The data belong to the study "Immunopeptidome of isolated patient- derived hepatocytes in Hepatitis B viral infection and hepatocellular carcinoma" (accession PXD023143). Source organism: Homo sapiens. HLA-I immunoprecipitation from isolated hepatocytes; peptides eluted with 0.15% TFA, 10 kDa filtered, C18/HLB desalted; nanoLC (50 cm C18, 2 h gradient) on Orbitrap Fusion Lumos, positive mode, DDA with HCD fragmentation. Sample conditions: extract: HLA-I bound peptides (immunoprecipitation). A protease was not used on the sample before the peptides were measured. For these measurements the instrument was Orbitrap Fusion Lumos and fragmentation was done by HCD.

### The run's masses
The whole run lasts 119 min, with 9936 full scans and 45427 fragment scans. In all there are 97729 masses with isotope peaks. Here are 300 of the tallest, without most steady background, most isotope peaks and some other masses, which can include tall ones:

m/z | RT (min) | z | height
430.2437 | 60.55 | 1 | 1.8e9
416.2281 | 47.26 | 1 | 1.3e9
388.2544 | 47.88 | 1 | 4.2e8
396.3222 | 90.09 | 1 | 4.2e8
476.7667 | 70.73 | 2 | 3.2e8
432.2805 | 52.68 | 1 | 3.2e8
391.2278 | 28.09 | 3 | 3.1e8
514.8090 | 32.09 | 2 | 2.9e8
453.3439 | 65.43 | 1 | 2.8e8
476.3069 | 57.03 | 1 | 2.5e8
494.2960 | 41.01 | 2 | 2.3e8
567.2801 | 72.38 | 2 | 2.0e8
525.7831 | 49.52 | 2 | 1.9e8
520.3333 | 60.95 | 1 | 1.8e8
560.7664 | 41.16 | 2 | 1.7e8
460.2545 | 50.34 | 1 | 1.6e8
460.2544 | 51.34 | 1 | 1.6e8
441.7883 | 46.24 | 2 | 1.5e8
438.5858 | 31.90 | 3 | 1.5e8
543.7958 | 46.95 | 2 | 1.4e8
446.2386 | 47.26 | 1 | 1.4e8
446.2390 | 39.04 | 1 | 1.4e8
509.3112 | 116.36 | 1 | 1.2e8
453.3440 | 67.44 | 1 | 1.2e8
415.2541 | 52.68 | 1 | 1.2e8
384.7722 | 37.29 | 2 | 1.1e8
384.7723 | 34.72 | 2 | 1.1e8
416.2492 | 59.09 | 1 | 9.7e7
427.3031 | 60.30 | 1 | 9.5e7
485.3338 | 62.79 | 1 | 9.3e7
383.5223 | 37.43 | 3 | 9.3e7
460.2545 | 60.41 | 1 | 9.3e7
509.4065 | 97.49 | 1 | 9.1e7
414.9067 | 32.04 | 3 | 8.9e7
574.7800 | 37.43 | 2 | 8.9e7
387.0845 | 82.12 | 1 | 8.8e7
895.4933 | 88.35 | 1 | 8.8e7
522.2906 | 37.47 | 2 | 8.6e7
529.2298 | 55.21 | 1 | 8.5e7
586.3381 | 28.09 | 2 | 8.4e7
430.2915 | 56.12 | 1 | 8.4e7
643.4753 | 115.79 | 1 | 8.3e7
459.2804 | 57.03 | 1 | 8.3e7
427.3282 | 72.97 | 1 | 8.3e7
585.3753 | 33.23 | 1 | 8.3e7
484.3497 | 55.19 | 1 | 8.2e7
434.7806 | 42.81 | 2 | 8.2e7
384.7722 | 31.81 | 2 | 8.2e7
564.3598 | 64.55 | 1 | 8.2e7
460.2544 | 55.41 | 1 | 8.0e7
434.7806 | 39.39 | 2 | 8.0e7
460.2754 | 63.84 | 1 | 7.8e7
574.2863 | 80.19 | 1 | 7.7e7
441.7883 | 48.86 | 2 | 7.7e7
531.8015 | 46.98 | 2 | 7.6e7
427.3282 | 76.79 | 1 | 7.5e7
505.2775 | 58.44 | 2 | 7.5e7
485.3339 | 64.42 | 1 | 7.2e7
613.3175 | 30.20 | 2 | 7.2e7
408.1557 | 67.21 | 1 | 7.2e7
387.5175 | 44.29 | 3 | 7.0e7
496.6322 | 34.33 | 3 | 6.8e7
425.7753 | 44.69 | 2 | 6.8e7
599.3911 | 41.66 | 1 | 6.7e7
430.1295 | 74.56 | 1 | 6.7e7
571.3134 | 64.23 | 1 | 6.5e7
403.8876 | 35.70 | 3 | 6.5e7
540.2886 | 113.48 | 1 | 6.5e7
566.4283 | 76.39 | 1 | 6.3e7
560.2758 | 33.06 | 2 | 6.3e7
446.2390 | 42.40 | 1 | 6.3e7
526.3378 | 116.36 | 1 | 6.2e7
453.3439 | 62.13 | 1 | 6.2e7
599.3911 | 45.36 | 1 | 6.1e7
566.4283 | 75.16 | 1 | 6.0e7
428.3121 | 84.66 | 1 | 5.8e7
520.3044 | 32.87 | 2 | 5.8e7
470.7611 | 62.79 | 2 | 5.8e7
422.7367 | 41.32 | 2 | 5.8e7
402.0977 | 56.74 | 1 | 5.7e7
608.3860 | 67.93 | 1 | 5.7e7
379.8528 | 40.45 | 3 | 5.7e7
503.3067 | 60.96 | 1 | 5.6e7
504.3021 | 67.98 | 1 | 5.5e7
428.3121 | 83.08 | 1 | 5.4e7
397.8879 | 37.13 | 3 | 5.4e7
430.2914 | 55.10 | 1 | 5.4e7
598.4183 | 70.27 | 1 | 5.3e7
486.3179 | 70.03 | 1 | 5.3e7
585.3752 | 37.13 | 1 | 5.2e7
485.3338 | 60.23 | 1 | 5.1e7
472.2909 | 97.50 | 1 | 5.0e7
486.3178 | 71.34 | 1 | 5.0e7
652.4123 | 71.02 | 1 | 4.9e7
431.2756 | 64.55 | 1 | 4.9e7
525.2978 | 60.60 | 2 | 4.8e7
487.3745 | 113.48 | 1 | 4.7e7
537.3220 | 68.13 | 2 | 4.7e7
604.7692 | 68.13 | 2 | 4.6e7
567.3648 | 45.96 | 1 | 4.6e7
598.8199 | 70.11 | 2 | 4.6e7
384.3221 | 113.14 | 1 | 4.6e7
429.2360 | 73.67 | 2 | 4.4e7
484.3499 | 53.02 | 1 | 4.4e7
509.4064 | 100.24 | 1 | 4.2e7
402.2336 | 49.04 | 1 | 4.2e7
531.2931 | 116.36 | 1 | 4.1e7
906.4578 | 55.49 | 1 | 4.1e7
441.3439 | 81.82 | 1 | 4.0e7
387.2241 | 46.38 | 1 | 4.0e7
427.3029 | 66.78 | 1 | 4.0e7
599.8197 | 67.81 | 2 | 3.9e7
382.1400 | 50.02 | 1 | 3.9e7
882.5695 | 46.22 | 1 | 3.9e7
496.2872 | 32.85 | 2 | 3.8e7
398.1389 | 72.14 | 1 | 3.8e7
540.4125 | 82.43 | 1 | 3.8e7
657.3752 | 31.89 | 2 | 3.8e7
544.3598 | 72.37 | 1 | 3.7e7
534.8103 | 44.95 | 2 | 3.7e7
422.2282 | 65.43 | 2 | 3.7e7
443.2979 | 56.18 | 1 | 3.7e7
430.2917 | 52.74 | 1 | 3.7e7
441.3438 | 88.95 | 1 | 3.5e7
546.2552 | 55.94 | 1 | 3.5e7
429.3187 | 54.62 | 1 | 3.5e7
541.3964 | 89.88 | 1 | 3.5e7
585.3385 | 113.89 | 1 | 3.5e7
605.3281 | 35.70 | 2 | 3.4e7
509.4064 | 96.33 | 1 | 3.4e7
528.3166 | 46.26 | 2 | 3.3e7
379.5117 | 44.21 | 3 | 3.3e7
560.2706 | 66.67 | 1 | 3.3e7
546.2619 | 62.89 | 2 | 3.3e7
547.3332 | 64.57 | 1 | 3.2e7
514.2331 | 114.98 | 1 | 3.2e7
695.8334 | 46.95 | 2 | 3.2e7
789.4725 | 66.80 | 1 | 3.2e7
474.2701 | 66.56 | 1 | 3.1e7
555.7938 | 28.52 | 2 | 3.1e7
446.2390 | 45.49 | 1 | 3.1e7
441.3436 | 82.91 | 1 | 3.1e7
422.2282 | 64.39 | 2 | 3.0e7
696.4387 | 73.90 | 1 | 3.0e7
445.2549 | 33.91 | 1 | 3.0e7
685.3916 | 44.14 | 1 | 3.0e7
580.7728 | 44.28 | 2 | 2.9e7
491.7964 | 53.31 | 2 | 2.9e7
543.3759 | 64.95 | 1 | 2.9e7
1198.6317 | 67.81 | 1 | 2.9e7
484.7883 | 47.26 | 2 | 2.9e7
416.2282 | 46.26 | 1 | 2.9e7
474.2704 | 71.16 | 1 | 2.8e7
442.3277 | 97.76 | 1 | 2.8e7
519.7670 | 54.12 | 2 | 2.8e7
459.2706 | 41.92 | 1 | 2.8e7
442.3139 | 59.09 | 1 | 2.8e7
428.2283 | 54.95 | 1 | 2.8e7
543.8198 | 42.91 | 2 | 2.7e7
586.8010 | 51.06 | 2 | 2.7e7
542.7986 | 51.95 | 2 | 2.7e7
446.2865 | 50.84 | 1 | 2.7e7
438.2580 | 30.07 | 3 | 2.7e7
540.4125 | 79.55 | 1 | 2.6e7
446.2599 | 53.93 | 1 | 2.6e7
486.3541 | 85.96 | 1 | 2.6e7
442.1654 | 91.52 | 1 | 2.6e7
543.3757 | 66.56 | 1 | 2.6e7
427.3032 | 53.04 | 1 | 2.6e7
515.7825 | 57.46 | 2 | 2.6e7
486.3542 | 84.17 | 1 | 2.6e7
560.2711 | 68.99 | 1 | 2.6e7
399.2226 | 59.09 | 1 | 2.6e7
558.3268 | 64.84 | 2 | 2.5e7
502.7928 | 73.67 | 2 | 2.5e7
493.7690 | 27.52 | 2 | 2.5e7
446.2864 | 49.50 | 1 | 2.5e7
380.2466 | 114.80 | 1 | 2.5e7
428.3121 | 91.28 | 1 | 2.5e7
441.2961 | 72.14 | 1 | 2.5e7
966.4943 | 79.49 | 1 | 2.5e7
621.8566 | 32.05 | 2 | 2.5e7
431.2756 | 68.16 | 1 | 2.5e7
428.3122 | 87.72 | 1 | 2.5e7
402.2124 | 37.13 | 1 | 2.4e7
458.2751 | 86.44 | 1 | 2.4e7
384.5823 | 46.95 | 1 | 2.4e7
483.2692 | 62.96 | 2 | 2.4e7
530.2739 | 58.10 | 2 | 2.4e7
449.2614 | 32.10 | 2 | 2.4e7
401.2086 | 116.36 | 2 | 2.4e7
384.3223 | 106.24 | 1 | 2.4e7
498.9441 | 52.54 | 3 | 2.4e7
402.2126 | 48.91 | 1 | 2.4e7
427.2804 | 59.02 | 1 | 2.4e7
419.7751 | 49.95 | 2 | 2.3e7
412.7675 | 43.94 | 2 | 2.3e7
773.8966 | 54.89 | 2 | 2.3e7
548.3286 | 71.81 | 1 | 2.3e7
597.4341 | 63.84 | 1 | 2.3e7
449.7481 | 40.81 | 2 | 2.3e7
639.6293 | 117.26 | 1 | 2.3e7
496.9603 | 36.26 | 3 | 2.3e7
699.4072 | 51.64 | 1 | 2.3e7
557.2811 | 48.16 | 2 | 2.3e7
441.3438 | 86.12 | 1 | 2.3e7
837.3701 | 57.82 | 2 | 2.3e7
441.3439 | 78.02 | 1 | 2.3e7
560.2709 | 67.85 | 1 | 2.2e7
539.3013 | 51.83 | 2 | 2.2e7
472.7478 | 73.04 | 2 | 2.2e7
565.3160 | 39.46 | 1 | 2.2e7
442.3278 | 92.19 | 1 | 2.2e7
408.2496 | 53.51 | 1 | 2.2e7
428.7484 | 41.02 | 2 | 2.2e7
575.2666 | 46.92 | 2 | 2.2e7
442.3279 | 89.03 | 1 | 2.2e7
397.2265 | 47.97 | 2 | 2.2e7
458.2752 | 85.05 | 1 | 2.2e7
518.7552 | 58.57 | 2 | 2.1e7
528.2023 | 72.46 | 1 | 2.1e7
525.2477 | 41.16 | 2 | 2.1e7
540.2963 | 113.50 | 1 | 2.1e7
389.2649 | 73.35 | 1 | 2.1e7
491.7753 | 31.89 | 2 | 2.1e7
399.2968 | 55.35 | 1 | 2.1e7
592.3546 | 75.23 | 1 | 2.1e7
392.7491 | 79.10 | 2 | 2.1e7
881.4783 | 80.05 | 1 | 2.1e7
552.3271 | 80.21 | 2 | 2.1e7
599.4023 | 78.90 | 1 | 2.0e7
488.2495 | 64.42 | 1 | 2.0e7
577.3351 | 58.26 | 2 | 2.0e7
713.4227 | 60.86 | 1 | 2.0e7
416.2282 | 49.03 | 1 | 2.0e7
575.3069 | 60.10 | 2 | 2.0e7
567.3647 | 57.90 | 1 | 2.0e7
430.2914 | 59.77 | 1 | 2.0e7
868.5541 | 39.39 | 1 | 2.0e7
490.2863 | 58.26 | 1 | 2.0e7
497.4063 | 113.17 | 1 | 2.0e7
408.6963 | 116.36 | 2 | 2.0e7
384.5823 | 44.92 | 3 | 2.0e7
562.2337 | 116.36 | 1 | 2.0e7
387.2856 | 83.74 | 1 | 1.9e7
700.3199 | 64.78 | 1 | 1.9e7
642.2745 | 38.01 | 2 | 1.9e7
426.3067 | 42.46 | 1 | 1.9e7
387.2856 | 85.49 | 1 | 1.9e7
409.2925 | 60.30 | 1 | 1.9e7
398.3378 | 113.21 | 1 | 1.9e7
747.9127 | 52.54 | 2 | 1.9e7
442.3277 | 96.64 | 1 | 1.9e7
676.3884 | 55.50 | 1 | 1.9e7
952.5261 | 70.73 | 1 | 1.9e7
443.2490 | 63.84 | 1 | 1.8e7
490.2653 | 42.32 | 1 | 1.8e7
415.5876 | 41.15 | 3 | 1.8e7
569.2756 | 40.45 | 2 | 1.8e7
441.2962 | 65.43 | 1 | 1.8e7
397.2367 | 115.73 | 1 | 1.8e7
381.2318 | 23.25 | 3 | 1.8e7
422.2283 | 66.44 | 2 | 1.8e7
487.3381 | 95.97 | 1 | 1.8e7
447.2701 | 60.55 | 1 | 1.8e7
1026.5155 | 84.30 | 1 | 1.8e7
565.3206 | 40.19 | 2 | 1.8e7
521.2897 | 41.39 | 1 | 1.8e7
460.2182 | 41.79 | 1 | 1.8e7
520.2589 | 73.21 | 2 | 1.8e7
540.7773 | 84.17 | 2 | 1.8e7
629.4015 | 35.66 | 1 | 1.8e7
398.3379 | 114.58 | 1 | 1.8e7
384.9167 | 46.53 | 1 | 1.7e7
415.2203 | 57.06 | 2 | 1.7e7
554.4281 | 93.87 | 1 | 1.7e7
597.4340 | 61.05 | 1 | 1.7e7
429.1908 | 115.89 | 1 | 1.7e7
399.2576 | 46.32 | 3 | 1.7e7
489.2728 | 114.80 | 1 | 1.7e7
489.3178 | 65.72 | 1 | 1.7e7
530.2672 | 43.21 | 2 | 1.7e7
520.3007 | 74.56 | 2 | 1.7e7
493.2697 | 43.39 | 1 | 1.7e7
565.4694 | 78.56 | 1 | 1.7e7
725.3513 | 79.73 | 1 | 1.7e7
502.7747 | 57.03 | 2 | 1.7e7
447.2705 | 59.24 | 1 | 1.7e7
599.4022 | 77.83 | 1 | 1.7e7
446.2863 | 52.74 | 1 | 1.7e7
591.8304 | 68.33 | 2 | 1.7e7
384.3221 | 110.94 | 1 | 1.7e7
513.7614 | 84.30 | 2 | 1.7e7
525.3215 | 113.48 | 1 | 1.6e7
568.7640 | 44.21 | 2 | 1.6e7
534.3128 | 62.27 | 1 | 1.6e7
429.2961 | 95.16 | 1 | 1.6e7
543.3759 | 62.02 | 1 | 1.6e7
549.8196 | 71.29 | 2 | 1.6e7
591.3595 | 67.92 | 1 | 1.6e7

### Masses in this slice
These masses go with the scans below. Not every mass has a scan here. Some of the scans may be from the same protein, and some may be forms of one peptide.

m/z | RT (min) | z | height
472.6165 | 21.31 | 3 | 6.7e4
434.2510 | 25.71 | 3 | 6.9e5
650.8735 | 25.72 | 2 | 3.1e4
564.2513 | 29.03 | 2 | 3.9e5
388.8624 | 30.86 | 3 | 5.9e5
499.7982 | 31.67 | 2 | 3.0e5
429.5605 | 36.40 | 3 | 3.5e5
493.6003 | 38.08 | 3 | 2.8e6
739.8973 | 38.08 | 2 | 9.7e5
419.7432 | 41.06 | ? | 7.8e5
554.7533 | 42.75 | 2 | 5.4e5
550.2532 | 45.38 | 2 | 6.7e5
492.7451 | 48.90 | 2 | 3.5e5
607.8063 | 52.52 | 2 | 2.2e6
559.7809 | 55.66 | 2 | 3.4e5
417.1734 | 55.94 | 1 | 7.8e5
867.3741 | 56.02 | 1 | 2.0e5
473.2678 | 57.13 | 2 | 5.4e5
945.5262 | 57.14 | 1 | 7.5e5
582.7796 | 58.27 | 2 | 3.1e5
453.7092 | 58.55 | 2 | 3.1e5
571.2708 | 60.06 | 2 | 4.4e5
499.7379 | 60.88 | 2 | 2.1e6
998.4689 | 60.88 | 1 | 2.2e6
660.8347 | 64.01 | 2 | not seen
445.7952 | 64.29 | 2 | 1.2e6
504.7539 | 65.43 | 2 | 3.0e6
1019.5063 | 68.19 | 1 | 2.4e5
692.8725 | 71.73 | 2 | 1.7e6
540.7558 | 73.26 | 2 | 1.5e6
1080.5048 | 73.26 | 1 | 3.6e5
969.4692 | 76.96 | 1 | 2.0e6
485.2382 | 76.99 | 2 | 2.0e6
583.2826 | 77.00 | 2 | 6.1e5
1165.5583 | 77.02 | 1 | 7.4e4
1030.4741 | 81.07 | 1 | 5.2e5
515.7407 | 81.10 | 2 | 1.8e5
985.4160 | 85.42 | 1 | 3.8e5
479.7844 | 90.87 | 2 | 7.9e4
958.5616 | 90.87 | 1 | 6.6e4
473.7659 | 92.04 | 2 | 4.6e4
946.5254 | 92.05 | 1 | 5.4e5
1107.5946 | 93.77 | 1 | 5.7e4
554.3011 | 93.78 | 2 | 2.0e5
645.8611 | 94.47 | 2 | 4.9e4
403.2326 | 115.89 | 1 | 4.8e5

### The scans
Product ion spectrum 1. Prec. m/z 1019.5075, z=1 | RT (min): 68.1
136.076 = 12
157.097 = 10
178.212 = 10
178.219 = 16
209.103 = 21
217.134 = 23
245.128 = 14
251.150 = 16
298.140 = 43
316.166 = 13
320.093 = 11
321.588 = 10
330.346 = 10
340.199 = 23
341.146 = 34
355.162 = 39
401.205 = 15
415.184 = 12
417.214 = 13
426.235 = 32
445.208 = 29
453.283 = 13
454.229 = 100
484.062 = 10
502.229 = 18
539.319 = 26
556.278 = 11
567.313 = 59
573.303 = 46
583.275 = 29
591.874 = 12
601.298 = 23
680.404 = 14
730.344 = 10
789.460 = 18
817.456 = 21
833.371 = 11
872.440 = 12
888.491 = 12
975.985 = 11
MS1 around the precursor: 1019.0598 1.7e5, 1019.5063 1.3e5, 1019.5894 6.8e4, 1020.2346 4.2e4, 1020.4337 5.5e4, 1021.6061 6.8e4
Leading candidate: FPAEGVESAL 99%
Annotated peaks: a2 at 217.134; b2 at 245.128; b3 at 316.166; y4-18 at 401.205; a4 at 417.214; b4 at 445.208; b5 at 502.229; a6 at 573.303; b6 at 601.298; b7 at 730.344; y9 at 872.440

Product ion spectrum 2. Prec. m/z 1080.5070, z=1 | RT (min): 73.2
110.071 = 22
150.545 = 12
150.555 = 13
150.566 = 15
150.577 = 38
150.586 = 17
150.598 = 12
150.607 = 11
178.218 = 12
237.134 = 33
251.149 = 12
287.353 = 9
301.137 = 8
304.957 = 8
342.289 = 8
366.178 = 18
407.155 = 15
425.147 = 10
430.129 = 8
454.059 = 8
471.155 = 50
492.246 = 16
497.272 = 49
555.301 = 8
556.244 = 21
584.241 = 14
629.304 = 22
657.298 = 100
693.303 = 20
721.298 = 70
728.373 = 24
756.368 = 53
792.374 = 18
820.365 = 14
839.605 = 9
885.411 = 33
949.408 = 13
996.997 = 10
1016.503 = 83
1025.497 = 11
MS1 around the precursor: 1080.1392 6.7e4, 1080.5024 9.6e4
Leading candidate: [Gln->pyro-Glu]-QPM[Oxidation]DIHVEL 99%
Annotated peaks: H immonium at 110.071; internal DIH at 366.178; b4-64 at 407.155; b4 at 471.155; y4 at 497.272; a5 at 556.244; b5 at 584.241; b6-64 at 657.298; a6 at 693.303; b6 at 721.298; b7-64 at 756.368; a7 at 792.374; b7 at 820.365; b8-64 at 885.411; b8 at 949.408; parent-64 at 1016.503

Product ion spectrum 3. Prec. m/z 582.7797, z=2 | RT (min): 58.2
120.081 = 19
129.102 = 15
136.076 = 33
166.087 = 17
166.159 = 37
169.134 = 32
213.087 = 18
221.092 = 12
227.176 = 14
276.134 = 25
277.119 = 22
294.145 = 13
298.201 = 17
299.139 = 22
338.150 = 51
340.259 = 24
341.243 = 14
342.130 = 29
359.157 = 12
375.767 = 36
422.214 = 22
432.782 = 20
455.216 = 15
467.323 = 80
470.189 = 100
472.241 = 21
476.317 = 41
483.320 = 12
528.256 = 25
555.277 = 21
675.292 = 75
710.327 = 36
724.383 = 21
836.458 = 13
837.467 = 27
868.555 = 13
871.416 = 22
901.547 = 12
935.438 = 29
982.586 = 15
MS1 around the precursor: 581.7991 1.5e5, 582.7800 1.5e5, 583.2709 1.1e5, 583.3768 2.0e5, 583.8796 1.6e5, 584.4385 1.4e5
Leading candidate: HYINM[Oxidation]PVQF 99%
Annotated peaks: F immonium at 120.081; Y immonium at 136.076; y1 at 166.087; y2-18 at 276.134; y2-17 at 277.119; y2 at 294.145; b5(2+) at 338.150; b4 at 528.256; b5 at 675.292; b7 at 871.416

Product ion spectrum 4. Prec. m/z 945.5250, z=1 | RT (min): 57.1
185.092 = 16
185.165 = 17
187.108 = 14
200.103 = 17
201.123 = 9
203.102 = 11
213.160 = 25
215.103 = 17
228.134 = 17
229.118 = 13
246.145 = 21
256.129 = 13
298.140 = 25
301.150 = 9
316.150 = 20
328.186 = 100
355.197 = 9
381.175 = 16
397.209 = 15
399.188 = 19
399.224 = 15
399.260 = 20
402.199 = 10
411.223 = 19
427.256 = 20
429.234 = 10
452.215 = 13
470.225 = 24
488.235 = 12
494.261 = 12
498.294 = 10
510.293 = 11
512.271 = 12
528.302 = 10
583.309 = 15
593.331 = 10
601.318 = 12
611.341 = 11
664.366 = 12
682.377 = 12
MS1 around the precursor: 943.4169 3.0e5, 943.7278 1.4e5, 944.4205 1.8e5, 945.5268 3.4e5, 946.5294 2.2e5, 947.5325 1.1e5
Leading candidate: LVDVTTAQV 99%
Annotated peaks: a2 at 185.165; b2 at 213.160; y2-18 at 228.134; y2 at 246.145; internal DVT-18 at 298.140; internal TAQ at 301.150; internal DVT at 316.150; b3 at 328.186; a4 at 399.260; internal TTAQ at 402.199; b4 at 427.256; b5-18 at 510.293; b5 at 528.302; y6-17 at 601.318; b6-18 at 611.341; b7-18 at 682.377

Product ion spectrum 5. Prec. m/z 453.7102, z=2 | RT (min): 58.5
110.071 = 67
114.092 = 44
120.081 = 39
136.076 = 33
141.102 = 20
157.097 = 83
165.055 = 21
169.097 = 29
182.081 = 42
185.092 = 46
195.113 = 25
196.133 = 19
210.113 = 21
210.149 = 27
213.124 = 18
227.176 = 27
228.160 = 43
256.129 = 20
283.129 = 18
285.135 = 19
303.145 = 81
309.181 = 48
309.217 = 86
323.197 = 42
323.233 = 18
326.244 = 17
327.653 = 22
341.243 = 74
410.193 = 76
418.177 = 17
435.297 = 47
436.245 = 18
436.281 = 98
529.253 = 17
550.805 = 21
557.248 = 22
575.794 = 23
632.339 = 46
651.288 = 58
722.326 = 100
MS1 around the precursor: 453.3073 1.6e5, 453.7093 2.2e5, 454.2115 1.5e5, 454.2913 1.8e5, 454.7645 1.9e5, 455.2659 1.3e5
Leading candidate: SPANSFHF 98%
Annotated peaks: H immonium at 110.071; F immonium at 120.081; a2 at 157.097; b2 at 185.092; b3 at 256.129; y2-18 at 285.135; y2 at 303.145; y7(2+) at 410.193; y5 at 651.288; y6 at 722.326

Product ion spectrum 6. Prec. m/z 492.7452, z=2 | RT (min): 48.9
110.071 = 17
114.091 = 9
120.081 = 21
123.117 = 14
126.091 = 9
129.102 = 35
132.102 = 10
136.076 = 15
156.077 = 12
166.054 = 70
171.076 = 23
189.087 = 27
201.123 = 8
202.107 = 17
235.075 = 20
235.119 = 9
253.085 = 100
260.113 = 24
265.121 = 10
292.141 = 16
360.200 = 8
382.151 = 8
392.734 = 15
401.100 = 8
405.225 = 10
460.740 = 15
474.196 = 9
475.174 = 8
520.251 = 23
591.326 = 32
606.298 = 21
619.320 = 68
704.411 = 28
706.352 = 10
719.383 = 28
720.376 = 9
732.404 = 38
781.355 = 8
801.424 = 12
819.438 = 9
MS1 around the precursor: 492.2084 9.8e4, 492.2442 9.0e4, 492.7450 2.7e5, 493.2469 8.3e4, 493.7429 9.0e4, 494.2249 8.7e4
Leading candidate: GPHIDVISM[Oxidation] 99%
Annotated peaks: H immonium at 110.071; y1 at 166.054; y2-64 at 189.087; internal IS at 201.123; y2-18 at 235.075; internal PH at 235.119; y2 at 253.085; b3 at 292.141; b4 at 405.225; b5 at 520.251; a6 at 591.326; b6 at 619.320; a7 at 704.411; b7 at 732.404; b8-18 at 801.424; b8 at 819.438

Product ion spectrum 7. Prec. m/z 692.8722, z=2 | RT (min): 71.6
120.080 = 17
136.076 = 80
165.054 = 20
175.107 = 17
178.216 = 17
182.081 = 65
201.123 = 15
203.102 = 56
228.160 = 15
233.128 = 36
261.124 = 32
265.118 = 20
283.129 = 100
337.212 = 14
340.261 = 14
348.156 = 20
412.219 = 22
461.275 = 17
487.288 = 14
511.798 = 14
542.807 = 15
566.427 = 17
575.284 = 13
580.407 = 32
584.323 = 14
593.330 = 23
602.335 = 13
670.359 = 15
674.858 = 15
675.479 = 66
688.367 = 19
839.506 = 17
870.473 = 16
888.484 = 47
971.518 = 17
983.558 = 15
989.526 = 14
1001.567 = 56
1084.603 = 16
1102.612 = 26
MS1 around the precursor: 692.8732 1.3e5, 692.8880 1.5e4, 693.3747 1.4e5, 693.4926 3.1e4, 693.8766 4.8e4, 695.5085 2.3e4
Leading candidate: YPADKISILTTY 99%
Annotated peaks: Y immonium at 136.076; internal TT-28 at 175.107; y1 at 182.081; internal IS at 201.123; internal TT at 203.102; a2 at 233.128; b2 at 261.124; y2-18 at 265.118; y2 at 283.129; internal PADK at 412.219; b10-18(2+) at 542.807; b5 at 575.284; b11-18(2+) at 593.330; b11(2+) at 602.335; b6-18 at 670.359; b6 at 688.367; b8-18 at 870.473; b8 at 888.484; b9-18 at 983.558; b9 at 1001.567; b10-18 at 1084.603; b10 at 1102.612

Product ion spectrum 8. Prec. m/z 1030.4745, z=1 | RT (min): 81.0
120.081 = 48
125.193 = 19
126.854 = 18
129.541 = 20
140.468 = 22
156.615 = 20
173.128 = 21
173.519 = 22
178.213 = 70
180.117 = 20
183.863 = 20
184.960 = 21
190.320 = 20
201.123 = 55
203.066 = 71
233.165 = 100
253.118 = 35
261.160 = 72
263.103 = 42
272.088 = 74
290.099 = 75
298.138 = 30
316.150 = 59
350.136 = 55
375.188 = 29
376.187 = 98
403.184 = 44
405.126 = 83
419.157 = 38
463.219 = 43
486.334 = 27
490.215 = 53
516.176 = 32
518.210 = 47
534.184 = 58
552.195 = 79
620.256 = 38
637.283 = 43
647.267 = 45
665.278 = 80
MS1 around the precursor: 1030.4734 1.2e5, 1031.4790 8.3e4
Leading candidate: IFDSSDLSF 90%
Annotated peaks: F immonium at 120.081; a2 at 233.165; y2 at 253.118; b2 at 261.160; internal DSS-18 at 272.088; internal DSS at 290.099; internal SDL-18 at 298.138; internal SDL at 316.150; internal FDS at 350.136; b3 at 376.187; internal SSDL at 403.184; internal DSSD at 405.126; b4 at 463.219; y6-18 at 637.283; b6-18 at 647.267; b6 at 665.278

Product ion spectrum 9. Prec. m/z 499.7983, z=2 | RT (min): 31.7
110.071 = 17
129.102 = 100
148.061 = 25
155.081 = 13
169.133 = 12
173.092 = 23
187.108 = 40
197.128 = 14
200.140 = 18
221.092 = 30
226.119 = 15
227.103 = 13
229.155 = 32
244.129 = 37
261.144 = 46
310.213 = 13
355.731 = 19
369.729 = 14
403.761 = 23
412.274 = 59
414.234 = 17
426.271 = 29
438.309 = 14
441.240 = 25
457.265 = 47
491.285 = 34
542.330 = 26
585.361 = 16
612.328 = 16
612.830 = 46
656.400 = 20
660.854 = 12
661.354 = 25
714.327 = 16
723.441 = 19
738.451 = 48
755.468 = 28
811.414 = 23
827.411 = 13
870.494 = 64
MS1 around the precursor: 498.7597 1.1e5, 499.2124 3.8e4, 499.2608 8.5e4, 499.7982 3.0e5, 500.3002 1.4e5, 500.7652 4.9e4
Leading candidate: KDVAKPVIE 99%
Annotated peaks: y1 at 148.061; internal PV-28 at 169.133; internal PV at 197.128; internal AK at 200.140; b2-18 at 226.119; b2-17 at 227.103; b2 at 244.129; y2 at 261.144; internal PVI at 310.213; b7(2+) at 369.729; b4 at 414.234; b8(2+) at 426.271; internal KPVI at 438.309; y4 at 457.265; parent-17(2+) at 491.285; b5 at 542.330; y5 at 585.361; y6 at 656.400; b7 at 738.451; y7 at 755.468; y8 at 870.494

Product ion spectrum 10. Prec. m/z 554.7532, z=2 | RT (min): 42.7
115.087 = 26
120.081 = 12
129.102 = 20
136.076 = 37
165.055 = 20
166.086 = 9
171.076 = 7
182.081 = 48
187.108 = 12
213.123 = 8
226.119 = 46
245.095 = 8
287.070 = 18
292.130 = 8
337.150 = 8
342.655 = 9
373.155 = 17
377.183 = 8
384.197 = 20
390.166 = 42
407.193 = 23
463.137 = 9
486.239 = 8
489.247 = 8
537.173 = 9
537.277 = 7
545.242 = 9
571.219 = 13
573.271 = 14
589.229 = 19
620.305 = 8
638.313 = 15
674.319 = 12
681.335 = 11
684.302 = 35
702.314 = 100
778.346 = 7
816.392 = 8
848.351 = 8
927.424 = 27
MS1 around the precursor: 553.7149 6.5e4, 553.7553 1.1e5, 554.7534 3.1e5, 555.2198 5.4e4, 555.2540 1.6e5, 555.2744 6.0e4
Leading candidate: IPM[Oxidation]QSEPQY 98%
Annotated peaks: Y immonium at 136.076; y1 at 182.081; internal PQ at 226.119; internal PM[Oxidation] at 245.095; y2-18 at 292.130; internal PM[Oxidation]Q at 373.155; y3-17 at 390.166; y3 at 407.193; b4 at 486.239; b5 at 573.271; internal PM[Oxidation]QSE at 589.229; b6-64 at 638.313; a6 at 674.319; b6-18 at 684.302; b6 at 702.314; b8 at 927.424

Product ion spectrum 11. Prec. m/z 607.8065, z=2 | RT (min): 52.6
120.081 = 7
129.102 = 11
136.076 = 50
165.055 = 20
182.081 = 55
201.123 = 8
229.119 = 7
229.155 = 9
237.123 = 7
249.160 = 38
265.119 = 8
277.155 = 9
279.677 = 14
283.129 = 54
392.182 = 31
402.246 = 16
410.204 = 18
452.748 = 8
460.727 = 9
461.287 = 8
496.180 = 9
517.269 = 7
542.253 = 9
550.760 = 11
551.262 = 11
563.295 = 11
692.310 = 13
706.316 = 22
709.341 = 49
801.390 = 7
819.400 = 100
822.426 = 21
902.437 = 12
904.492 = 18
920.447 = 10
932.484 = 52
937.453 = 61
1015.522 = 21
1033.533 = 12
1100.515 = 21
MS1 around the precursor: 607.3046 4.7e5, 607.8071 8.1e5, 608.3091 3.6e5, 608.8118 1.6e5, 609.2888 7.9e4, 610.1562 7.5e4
Leading candidate: IPIHNEDITY 99%
Annotated peaks: Y immonium at 136.076; y1 at 182.081; internal DI-28 at 201.123; internal DI at 229.119; y2-18 at 265.119; y2 at 283.129; b7(2+) at 410.204; b4 at 461.287; internal HNED at 496.180; b9(2+) at 517.269; y9(2+) at 551.262; internal PIHNED at 706.316; b7-18 at 801.390; b7 at 819.400; a8 at 904.492; b8 at 932.484; b9-18 at 1015.522; b9 at 1033.533

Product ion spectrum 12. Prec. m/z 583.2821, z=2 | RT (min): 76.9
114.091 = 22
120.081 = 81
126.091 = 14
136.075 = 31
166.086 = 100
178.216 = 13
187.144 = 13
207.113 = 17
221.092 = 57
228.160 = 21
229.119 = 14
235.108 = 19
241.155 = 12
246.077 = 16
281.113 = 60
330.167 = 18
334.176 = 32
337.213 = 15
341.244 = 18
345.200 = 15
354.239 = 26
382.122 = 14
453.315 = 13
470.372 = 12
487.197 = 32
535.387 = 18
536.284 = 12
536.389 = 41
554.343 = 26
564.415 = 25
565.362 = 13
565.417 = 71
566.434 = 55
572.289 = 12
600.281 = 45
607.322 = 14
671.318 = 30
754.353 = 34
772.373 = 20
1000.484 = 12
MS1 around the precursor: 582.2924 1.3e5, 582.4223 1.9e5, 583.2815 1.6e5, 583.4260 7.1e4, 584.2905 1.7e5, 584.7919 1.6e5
Leading candidate: M[Oxidation]PNQIATLDF 99%
Annotated peaks: F immonium at 120.081; y1 at 166.086; y2 at 281.113; internal TLD at 330.167; b4 at 487.197; b5-64 at 536.284; a5 at 572.289; b5 at 600.281; b6-64 at 607.322; b6 at 671.318; b7-18 at 754.353; b7 at 772.373; b9 at 1000.484

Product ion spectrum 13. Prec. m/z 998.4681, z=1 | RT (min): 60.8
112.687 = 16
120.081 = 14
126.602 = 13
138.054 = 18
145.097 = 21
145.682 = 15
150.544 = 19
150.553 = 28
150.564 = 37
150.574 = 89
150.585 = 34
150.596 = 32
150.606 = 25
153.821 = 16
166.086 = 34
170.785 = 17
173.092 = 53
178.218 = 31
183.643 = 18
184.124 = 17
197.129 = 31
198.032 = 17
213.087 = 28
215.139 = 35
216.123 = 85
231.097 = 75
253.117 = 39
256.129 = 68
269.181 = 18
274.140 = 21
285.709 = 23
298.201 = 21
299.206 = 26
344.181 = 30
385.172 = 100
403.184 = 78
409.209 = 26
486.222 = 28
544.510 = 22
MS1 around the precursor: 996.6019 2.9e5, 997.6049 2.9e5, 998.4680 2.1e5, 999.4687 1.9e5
Leading candidate: TATEITESF 99%
Annotated peaks: F immonium at 120.081; a2 at 145.097; y1 at 166.086; b2 at 173.092; y2 at 253.117; b3 at 274.140; internal TEI at 344.181; b4-18 at 385.172; b4 at 403.184

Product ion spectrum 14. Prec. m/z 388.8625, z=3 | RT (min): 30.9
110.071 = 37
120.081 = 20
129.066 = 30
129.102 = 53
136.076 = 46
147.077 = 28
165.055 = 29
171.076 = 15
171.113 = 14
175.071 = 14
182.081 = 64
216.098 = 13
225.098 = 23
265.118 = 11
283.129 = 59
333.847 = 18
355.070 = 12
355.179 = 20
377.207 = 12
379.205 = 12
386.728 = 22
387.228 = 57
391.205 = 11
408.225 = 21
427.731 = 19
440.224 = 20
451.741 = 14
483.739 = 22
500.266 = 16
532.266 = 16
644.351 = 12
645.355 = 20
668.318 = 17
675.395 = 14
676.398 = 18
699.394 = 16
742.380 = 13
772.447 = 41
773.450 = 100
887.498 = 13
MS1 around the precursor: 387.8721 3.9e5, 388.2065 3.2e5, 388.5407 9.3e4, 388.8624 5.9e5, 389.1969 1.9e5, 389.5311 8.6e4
Leading candidate: TPSHAM[Oxidation]KITY 99%
Annotated peaks: H immonium at 110.071; Y immonium at 136.076; a2 at 171.113; y1 at 182.081; y2-18 at 265.118; y2 at 283.129; y9(3+) at 355.179; y7-64(2+) at 408.225; y7(2+) at 440.224; y8-64(2+) at 451.741; y8(2+) at 483.739; y9-64(2+) at 500.266; y9(2+) at 532.266; internal PSHAM[Oxidation]K at 668.318; y6 at 742.380

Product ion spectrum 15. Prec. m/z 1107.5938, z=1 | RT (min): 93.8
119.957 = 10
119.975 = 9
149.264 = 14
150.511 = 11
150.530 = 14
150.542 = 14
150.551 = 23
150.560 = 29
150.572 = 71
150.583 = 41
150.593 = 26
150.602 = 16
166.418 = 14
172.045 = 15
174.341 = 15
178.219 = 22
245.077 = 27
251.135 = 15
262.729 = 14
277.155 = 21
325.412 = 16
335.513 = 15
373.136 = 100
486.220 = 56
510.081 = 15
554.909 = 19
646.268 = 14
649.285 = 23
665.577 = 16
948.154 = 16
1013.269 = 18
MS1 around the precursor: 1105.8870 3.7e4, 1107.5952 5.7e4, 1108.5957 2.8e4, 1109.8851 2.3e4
Leading candidate: DEQIYIITL 95%
Annotated peaks: b2 at 245.077; b3 at 373.136; b4 at 486.220; b5 at 649.285

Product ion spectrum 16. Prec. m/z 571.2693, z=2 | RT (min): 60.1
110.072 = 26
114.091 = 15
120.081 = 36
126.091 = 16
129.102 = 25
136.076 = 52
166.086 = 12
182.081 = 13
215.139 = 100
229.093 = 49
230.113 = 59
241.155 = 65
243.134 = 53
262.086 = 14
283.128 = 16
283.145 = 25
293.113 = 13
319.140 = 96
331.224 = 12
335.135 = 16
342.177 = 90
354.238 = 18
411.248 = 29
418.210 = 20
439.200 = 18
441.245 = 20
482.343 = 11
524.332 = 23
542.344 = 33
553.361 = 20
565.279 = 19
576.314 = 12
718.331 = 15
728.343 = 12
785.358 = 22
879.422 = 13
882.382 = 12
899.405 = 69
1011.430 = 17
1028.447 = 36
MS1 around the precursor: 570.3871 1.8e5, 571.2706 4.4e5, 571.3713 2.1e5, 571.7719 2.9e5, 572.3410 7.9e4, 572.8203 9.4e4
Leading candidate: IENGYFVHY 99%
Annotated peaks: H immonium at 110.072; F immonium at 120.081; Y immonium at 136.076; y1 at 182.081; a2 at 215.139; b2 at 243.134; y4(2+) at 283.145; y2 at 319.140; internal NGY at 335.135; y3 at 418.210; y4 at 565.279; y5 at 728.343; y6 at 785.358; y7-17 at 882.382; y7 at 899.405; y8-17 at 1011.430; y8 at 1028.447

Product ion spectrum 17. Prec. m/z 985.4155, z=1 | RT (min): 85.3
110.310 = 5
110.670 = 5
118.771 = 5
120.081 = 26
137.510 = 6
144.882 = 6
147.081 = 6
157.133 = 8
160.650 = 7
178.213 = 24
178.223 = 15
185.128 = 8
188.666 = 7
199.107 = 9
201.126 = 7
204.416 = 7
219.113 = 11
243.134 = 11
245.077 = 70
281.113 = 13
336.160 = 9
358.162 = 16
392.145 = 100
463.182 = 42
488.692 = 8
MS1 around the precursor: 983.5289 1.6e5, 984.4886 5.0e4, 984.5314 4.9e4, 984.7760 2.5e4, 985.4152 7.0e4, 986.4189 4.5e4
Leading candidate: DEFALEDF 95%
Annotated peaks: F immonium at 120.081; internal AL-28 at 157.133; internal AL at 185.128; internal FA at 219.113; internal LE at 243.134; b2 at 245.077; y2 at 281.113; internal LED at 358.162; b3 at 392.145; b4 at 463.182

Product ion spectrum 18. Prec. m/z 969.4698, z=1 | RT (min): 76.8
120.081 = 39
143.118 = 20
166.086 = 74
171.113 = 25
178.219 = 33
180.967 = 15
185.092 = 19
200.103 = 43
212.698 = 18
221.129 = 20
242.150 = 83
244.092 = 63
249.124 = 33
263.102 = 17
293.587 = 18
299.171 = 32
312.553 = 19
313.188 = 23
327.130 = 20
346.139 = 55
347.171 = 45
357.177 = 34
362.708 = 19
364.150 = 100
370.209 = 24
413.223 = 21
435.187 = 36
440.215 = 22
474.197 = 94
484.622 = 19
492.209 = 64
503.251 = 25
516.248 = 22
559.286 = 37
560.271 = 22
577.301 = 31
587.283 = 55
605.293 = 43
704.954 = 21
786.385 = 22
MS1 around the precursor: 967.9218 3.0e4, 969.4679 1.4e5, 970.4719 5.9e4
Leading candidate: TFDAGLQAF 99%
Annotated peaks: F immonium at 120.081; internal GL-28 at 143.118; y1 at 166.086; internal GL at 171.113; internal QA at 200.103; a2 at 221.129; internal LQ at 242.150; internal DAG at 244.092; b2 at 249.124; internal FD at 263.102; internal GLQ at 299.171; internal LQA at 313.188; y3-18 at 347.171; internal DAGL at 357.177; b3 at 364.150; internal AGLQ at 370.209; b4 at 435.187; b5-18 at 474.197; b5 at 492.209; a6 at 577.301; b6-18 at 587.283; b6 at 605.293; b8-18 at 786.385

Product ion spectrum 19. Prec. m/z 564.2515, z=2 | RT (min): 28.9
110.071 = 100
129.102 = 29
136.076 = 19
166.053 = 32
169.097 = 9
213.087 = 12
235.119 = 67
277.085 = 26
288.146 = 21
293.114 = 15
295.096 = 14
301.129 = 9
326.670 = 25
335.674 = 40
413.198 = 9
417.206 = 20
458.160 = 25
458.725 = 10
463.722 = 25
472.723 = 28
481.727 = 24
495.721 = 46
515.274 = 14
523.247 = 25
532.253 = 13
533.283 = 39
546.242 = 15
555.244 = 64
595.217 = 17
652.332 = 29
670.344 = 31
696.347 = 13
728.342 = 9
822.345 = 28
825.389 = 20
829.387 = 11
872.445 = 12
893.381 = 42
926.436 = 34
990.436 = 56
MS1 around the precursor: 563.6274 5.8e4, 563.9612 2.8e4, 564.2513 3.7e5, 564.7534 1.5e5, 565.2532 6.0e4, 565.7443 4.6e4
Leading candidate: HPAGGIHYEM[Oxidation] 99%
Annotated peaks: H immonium at 110.071; Y immonium at 136.076; y1 at 166.053; internal PA at 169.097; b2 at 235.119; y2-18 at 277.085; b3-18 at 288.146; internal YE at 293.114; y2 at 295.096; internal HY at 301.129; b7-18(2+) at 326.670; b7(2+) at 335.674; b8(2+) at 417.206; y3 at 458.160; y9-64(2+) at 463.722; b9-18(2+) at 472.723; b9(2+) at 481.727; y9(2+) at 495.721; b6-18 at 515.274; parent-64(2+) at 532.253; b6 at 533.283; parent-18(2+) at 555.244; y4 at 595.217; b7-18 at 652.332; b7 at 670.344; y7 at 822.345; y8-64 at 829.387; y8 at 893.381; y9-64 at 926.436; y9 at 990.436

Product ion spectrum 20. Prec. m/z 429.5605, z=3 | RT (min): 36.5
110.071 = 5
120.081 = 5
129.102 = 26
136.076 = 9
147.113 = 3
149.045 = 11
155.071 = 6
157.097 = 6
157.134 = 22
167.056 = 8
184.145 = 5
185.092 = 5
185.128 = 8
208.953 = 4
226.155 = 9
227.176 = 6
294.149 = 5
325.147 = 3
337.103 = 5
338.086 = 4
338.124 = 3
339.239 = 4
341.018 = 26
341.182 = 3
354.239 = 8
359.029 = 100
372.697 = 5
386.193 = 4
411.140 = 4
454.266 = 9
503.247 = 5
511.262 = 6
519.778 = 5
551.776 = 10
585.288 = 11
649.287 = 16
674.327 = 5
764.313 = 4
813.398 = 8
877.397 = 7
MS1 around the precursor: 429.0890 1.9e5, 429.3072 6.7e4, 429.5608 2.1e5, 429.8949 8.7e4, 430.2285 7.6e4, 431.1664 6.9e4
Leading candidate: LAPKLDPEEM[Oxidation]K 99%
Annotated peaks: y1-18 at 129.102; y1 at 147.113; a2 at 157.134; b2 at 185.128; y2 at 294.149; y5(2+) at 325.147; internal PKL at 339.239; internal PKLD at 454.266; y8(2+) at 503.247; y9-64(2+) at 519.778; y9(2+) at 551.776; y5-64 at 585.288; y5 at 649.287; y6 at 764.313; y7-64 at 813.398; y7 at 877.397

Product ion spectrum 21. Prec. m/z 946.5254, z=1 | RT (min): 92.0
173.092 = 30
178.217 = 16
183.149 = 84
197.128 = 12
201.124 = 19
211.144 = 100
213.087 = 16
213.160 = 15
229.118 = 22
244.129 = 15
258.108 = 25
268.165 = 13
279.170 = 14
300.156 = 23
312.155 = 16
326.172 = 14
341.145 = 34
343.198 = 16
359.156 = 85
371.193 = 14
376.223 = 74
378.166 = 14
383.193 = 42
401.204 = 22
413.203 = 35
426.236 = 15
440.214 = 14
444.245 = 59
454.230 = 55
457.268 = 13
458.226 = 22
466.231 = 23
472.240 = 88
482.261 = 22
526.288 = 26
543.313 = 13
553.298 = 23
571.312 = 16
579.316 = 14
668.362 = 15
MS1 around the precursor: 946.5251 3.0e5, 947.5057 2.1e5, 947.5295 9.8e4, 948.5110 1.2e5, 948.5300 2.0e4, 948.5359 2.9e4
Leading candidate: TAADLVPIF 95%
Annotated peaks: b2 at 173.092; b3 at 244.129; internal AAD at 258.108; y2 at 279.170; internal ADL at 300.156; b4-18 at 341.145; b4 at 359.156; internal AADL at 371.193; y3 at 376.223; a5 at 444.245; b5-18 at 454.230; b5 at 472.240; a6 at 543.313; b6-18 at 553.298; b6 at 571.312; b7 at 668.362

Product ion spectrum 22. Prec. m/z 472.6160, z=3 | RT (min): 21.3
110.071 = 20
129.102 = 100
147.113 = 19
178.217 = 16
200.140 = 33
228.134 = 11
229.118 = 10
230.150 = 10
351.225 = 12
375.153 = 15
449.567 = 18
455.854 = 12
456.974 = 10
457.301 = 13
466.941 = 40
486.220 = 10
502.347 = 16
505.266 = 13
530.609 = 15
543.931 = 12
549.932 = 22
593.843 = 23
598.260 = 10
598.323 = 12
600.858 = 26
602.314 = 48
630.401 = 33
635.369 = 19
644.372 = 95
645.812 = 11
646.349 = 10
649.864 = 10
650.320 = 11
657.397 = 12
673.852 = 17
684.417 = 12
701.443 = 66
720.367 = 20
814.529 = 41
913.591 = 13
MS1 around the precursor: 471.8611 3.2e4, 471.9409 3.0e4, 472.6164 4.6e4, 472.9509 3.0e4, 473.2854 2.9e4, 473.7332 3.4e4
Leading candidate: KSSAEVIAQARKK 99%
Annotated peaks: y1-18 at 129.102; y1 at 147.113; internal EV at 229.118; y6(2+) at 351.225; internal SSAE at 375.153; y8(2+) at 457.301; parent-17(3+) at 466.941; b5-17 at 486.220; y4 at 502.347; y11(2+) at 600.858; b6 at 602.314; y5 at 630.401; b12(2+) at 635.369; y12(2+) at 644.372; y6-17 at 684.417; y6 at 701.443; y7 at 814.529; y8 at 913.591

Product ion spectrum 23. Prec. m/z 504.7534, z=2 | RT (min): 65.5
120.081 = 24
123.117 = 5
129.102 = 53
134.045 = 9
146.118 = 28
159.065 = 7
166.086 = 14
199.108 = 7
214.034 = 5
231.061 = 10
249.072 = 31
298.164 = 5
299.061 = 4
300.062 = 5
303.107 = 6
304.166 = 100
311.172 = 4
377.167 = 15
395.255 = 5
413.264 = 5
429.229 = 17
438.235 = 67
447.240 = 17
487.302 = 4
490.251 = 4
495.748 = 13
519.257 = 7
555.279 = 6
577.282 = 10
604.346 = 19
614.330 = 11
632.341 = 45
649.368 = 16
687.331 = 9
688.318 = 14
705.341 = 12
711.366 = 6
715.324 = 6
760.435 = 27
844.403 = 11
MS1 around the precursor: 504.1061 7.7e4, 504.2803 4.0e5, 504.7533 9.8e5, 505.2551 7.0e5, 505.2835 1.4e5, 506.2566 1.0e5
Leading candidate: KLSDDIGNF 60% / other 40%
Annotated peaks: F immonium at 120.081; y1 at 166.086; parent-18(2+) at 495.748; b7-18 at 711.366

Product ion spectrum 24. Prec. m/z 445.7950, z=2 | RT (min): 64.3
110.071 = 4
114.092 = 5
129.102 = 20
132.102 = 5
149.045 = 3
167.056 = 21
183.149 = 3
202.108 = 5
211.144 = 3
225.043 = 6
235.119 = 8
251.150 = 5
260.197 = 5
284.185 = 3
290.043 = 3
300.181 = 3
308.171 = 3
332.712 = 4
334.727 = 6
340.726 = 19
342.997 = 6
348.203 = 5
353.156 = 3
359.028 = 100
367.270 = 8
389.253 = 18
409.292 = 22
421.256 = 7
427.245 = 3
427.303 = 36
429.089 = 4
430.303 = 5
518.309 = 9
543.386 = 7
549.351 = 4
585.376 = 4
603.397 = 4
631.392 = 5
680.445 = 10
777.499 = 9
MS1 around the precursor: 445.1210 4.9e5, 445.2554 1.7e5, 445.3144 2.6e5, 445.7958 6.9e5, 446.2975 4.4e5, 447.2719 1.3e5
Leading candidate: LPHLGLKL 98%
Annotated peaks: H immonium at 110.071; y1-18 at 114.092; y1 at 132.102; a2 at 183.149; b2 at 211.144; y2 at 260.197; internal HLG at 308.171; y6(2+) at 340.726; b3 at 348.203; y7(2+) at 389.253; internal HLGL at 421.256; y4 at 430.303; b5 at 518.309; y5 at 543.386; a6 at 603.397; b6 at 631.392; y6 at 680.445; y7 at 777.499

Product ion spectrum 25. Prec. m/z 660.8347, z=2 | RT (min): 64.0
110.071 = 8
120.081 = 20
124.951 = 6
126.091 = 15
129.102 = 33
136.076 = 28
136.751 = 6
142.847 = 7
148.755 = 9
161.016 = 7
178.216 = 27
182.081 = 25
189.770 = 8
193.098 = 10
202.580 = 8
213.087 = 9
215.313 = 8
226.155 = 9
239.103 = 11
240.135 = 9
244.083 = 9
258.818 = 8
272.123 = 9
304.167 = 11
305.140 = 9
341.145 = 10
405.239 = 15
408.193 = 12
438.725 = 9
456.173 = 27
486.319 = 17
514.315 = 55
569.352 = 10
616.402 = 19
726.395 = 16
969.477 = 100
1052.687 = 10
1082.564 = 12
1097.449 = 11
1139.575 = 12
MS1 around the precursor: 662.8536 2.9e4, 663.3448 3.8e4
Leading candidate: RPFIPDQDIGY 99%
Annotated peaks: F immonium at 120.081; Y immonium at 136.076; y1 at 182.081; internal PD at 213.087; y2 at 239.103; internal PDQ at 341.145; internal PDQD at 456.173; a4 at 486.319; b4 at 514.315; b6 at 726.395; b8 at 969.477; b9 at 1082.564; b10 at 1139.575

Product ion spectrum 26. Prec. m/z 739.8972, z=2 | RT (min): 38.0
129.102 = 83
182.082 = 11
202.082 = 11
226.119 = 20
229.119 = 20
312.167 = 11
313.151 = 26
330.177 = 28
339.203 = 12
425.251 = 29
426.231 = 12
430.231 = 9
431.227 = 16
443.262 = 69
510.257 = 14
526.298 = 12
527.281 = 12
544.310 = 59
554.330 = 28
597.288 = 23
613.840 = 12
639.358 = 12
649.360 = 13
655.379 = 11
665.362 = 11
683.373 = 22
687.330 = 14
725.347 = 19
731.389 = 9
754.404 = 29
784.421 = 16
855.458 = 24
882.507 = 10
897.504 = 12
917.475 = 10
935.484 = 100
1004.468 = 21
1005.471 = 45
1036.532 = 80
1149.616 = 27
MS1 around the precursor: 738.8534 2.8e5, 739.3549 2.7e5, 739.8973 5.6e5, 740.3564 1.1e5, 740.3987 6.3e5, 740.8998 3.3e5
Leading candidate: SNKITPIQSKEAY 99%
Annotated peaks: y1 at 182.082; b2 at 202.082; b3-18 at 312.167; b3-17 at 313.151; b3 at 330.177; internal PIQ at 339.203; b4-18 at 425.251; b4-17 at 426.231; b4 at 443.262; y4 at 510.257; b5-18 at 526.298; b5-17 at 527.281; b5 at 544.310; internal PIQSK at 554.330; y5 at 597.288; b11(2+) at 613.840; y11(2+) at 639.358; b12(2+) at 649.360; internal PIQSKE at 683.373; y6 at 725.347; parent-17(2+) at 731.389; b8 at 882.507; y8-18 at 917.475; y8 at 935.484; y9 at 1036.532; y10 at 1149.616

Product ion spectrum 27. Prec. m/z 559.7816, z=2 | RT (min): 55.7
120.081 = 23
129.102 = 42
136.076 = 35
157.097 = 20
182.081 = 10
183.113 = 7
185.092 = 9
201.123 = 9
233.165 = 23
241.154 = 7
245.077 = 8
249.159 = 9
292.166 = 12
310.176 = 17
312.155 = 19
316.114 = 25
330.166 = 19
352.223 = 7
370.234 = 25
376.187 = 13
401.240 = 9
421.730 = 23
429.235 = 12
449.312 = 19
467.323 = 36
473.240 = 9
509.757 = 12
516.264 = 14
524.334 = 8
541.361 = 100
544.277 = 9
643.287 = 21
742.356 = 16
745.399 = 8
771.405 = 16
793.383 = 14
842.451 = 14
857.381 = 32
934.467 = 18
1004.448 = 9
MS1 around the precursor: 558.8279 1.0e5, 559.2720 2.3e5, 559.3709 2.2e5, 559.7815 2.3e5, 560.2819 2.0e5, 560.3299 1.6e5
Leading candidate: SPYNLAYKY 99%
Annotated peaks: Y immonium at 136.076; a2 at 157.097; y1 at 182.081; b2 at 185.092; y2-18 at 292.166; y2 at 310.176; y3 at 473.240; y8(2+) at 516.264; y4 at 544.277; y6 at 771.405; y7 at 934.467

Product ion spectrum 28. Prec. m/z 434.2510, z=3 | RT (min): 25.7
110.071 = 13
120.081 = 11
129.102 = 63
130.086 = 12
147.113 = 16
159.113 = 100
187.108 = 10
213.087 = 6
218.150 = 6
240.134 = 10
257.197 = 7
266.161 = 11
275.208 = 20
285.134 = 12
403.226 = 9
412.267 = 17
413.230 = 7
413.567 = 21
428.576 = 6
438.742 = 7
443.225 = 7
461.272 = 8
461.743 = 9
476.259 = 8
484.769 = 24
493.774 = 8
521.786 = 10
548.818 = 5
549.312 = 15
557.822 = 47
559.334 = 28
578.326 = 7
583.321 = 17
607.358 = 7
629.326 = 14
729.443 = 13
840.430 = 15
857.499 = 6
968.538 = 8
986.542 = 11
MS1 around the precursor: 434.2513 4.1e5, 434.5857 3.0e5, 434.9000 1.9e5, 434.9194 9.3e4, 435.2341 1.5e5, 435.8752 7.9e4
Leading candidate: SVKEQGLFHKK 99%
Annotated peaks: H immonium at 110.071; F immonium at 120.081; y1-18 at 129.102; y1-17 at 130.086; y1 at 147.113; a2 at 159.113; b2 at 187.108; y2-18 at 257.197; internal HK at 266.161; y2 at 275.208; internal FH at 285.134; y3 at 412.267; internal FHK at 413.230; parent-17(3+) at 428.576; internal KEQG at 443.225; y8-18(2+) at 484.769; y8(2+) at 493.774; y9-18(2+) at 548.818; y9-17(2+) at 549.312; y9(2+) at 557.822; y4 at 559.334; y10(2+) at 607.358; b6 at 629.326; y6 at 729.443; y7 at 857.499; y8-18 at 968.538; y8 at 986.542

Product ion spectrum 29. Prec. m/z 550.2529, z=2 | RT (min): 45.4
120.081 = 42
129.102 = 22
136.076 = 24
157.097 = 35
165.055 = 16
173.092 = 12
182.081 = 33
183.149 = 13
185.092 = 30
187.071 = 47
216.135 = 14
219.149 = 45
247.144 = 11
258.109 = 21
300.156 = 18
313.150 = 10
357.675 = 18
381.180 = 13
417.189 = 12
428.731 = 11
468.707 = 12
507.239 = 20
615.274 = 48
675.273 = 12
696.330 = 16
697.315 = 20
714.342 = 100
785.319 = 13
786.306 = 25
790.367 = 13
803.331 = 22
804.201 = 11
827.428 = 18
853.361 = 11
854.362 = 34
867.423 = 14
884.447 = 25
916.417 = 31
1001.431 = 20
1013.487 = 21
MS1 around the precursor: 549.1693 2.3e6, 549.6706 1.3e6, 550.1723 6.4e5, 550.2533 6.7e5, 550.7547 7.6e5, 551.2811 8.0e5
Leading candidate: unknown

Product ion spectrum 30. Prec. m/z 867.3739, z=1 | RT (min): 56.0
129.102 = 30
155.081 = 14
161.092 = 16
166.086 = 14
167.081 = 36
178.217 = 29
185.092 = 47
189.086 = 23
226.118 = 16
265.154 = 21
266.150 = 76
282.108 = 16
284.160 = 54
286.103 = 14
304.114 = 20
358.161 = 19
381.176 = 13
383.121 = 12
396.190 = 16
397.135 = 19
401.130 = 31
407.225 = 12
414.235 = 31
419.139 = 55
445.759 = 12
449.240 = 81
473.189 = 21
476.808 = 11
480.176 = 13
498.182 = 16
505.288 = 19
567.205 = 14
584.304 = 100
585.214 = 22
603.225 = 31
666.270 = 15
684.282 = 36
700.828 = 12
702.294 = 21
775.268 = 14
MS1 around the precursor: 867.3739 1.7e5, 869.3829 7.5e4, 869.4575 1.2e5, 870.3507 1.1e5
Leading candidate: STDDPSVF 99%
Annotated peaks: a2 at 161.092; y1 at 166.086; b2 at 189.086; y2 at 265.154; internal PSV-18 at 266.150; internal PSV at 284.160; b3 at 304.114; b4-18 at 401.130; b4 at 419.139; y4 at 449.240; b5-18 at 498.182; b6-18 at 585.214; b6 at 603.225; b7-18 at 684.282; b7 at 702.294

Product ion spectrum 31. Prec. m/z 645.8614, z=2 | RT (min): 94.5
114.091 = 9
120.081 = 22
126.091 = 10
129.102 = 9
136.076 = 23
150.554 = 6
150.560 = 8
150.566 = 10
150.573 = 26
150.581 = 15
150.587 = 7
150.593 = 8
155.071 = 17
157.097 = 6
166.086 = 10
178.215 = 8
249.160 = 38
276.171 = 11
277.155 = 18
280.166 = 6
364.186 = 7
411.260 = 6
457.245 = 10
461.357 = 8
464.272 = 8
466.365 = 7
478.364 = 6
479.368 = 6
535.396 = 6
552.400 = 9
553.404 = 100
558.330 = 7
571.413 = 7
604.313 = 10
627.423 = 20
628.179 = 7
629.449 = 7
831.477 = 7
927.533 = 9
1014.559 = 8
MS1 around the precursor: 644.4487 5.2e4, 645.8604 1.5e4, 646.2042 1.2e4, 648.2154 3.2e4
Leading candidate: IYSPLLFKYF 99%
Annotated peaks: F immonium at 120.081; Y immonium at 136.076; y1 at 166.086; a2 at 249.160; b2 at 277.155; b3 at 364.186; internal SPLL at 411.260; y3 at 457.245; y7(2+) at 464.272; y4 at 604.313; y7 at 927.533; y8 at 1014.559

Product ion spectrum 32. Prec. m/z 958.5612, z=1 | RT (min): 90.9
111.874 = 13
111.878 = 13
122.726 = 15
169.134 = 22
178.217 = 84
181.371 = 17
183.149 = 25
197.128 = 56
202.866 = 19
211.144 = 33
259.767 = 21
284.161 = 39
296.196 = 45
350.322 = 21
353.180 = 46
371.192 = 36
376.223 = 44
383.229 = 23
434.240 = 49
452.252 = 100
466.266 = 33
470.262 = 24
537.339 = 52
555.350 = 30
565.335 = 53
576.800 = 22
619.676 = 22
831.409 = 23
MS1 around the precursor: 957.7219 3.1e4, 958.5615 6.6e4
Leading candidate: VPVSSIPLF 95%
Annotated peaks: a2 at 169.134; b2 at 197.128; internal PVS at 284.161; b3 at 296.196; internal PVSS at 371.192; y3 at 376.223; b4 at 383.229; b5-18 at 452.252; b5 at 470.262; b6-18 at 565.335

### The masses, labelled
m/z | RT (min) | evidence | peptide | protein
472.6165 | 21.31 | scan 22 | KSSAEVIAQARKK | DPYSL2
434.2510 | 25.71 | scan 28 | SVKEQGLFHKK | VPS13C
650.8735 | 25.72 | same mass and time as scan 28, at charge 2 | SVKEQGLFHKK | VPS13C
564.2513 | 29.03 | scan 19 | HPAGGIHYEM[Oxidation] | PTPN12
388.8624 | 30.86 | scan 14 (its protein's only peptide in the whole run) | TPSHAM[Oxidation]KITY | SNRPB2 (rests on one peptide)
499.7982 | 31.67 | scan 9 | KDVAKPVIE | AK4
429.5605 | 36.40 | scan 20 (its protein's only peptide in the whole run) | LAPKLDPEEM[Oxidation]K | TOMM5 (rests on one peptide)
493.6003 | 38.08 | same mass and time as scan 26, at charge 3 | SNKITPIQSKEAY | AK4
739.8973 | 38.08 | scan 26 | SNKITPIQSKEAY | AK4
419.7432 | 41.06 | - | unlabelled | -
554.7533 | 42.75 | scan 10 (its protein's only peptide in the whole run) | IPM[Oxidation]QSEPQY | ANGEL1 (rests on one peptide)
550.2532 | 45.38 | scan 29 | unlabelled | -
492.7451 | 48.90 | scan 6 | GPHIDVISM[Oxidation] | QPRT
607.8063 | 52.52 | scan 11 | IPIHNEDITY | TFG
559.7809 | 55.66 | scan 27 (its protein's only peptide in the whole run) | SPYNLAYKY | ATP6AP2 (rests on one peptide)
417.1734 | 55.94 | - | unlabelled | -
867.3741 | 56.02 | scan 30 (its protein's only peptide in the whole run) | STDDPSVF | PRKAB2 (rests on one peptide)
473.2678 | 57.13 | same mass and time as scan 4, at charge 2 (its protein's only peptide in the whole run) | LVDVTTAQV | DGLUCY (rests on one peptide)
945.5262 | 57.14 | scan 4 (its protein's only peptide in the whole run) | LVDVTTAQV | DGLUCY (rests on one peptide)
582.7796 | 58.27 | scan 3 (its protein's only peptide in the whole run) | HYINM[Oxidation]PVQF | CEP192 (rests on one peptide)
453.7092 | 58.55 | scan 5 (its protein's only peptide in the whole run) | SPANSFHF | EEF2K (rests on one peptide)
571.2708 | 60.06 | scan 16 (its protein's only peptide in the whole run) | IENGYFVHY | ITIH4 (rests on one peptide)
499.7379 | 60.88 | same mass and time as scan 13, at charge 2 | TATEITESF | VPS13C
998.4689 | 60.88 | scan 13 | TATEITESF | VPS13C
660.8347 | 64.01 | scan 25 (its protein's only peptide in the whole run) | RPFIPDQDIGY | CCM2L (rests on one peptide)
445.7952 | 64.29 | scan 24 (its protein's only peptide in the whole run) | LPHLGLKL | C1QC (rests on one peptide)
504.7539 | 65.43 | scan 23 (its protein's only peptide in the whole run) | KLSDDIGNF (uncertain) | SLC6A9, if the peptide is right (rests on one peptide)
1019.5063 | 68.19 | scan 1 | FPAEGVESAL | GAK
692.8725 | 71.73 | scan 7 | YPADKISILTTY | AQR
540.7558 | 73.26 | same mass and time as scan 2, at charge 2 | [Gln->pyro-Glu]-QPM[Oxidation]DIHVEL | VPS13C
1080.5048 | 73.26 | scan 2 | [Gln->pyro-Glu]-QPM[Oxidation]DIHVEL | VPS13C
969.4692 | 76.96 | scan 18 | TFDAGLQAF | SPTAN1
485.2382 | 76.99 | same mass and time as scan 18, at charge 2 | TFDAGLQAF | SPTAN1
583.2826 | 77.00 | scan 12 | M[Oxidation]PNQIATLDF | AQR
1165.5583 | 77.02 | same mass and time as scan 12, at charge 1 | M[Oxidation]PNQIATLDF | AQR
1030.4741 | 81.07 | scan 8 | IFDSSDLSF | TFG
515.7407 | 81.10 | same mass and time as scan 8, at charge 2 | IFDSSDLSF | TFG
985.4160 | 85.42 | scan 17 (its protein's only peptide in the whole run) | DEFALEDF | NELFB (rests on one peptide)
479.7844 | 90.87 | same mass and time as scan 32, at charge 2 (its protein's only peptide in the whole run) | VPVSSIPLF | NAB2 (rests on one peptide)
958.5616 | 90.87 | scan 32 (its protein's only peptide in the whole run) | VPVSSIPLF | NAB2 (rests on one peptide)
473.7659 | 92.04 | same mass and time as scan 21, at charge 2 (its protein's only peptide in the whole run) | TAADLVPIF | PPP4R1 (rests on one peptide)
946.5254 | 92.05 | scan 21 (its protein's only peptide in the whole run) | TAADLVPIF | PPP4R1 (rests on one peptide)
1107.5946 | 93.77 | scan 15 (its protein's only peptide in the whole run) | DEQIYIITL | LMBR1 (rests on one peptide)
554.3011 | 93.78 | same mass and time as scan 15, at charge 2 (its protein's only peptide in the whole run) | DEQIYIITL | LMBR1 (rests on one peptide)
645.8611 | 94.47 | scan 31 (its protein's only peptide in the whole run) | IYSPLLFKYF | ELP4 (rests on one peptide)
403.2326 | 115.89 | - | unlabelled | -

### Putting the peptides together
- Scans 2, 13 and 28: 3 peptides of Intermembrane lipid transfer protein VPS13C (VPS13C, Q709C8). These scans cover residues 782-790, 2256-2264 and 3690-3700 of its 3753 residues.
- Scans 7 and 12: 2 peptides of RNA helicase aquarius (AQR, O60306). These scans cover residues 705-714 and 1219-1230 of its 1485 residues.
- Scans 8 and 11: 2 peptides of Protein TFG (TFG, Q92734). These scans cover residues 24-33 and 68-76 of its 400 residues.
- Scans 9 and 26: 2 peptides of Adenylate kinase 4, mitochondrial (AK4, P27144). These scans cover residues 175-183 and 211-223 of its 223 residues.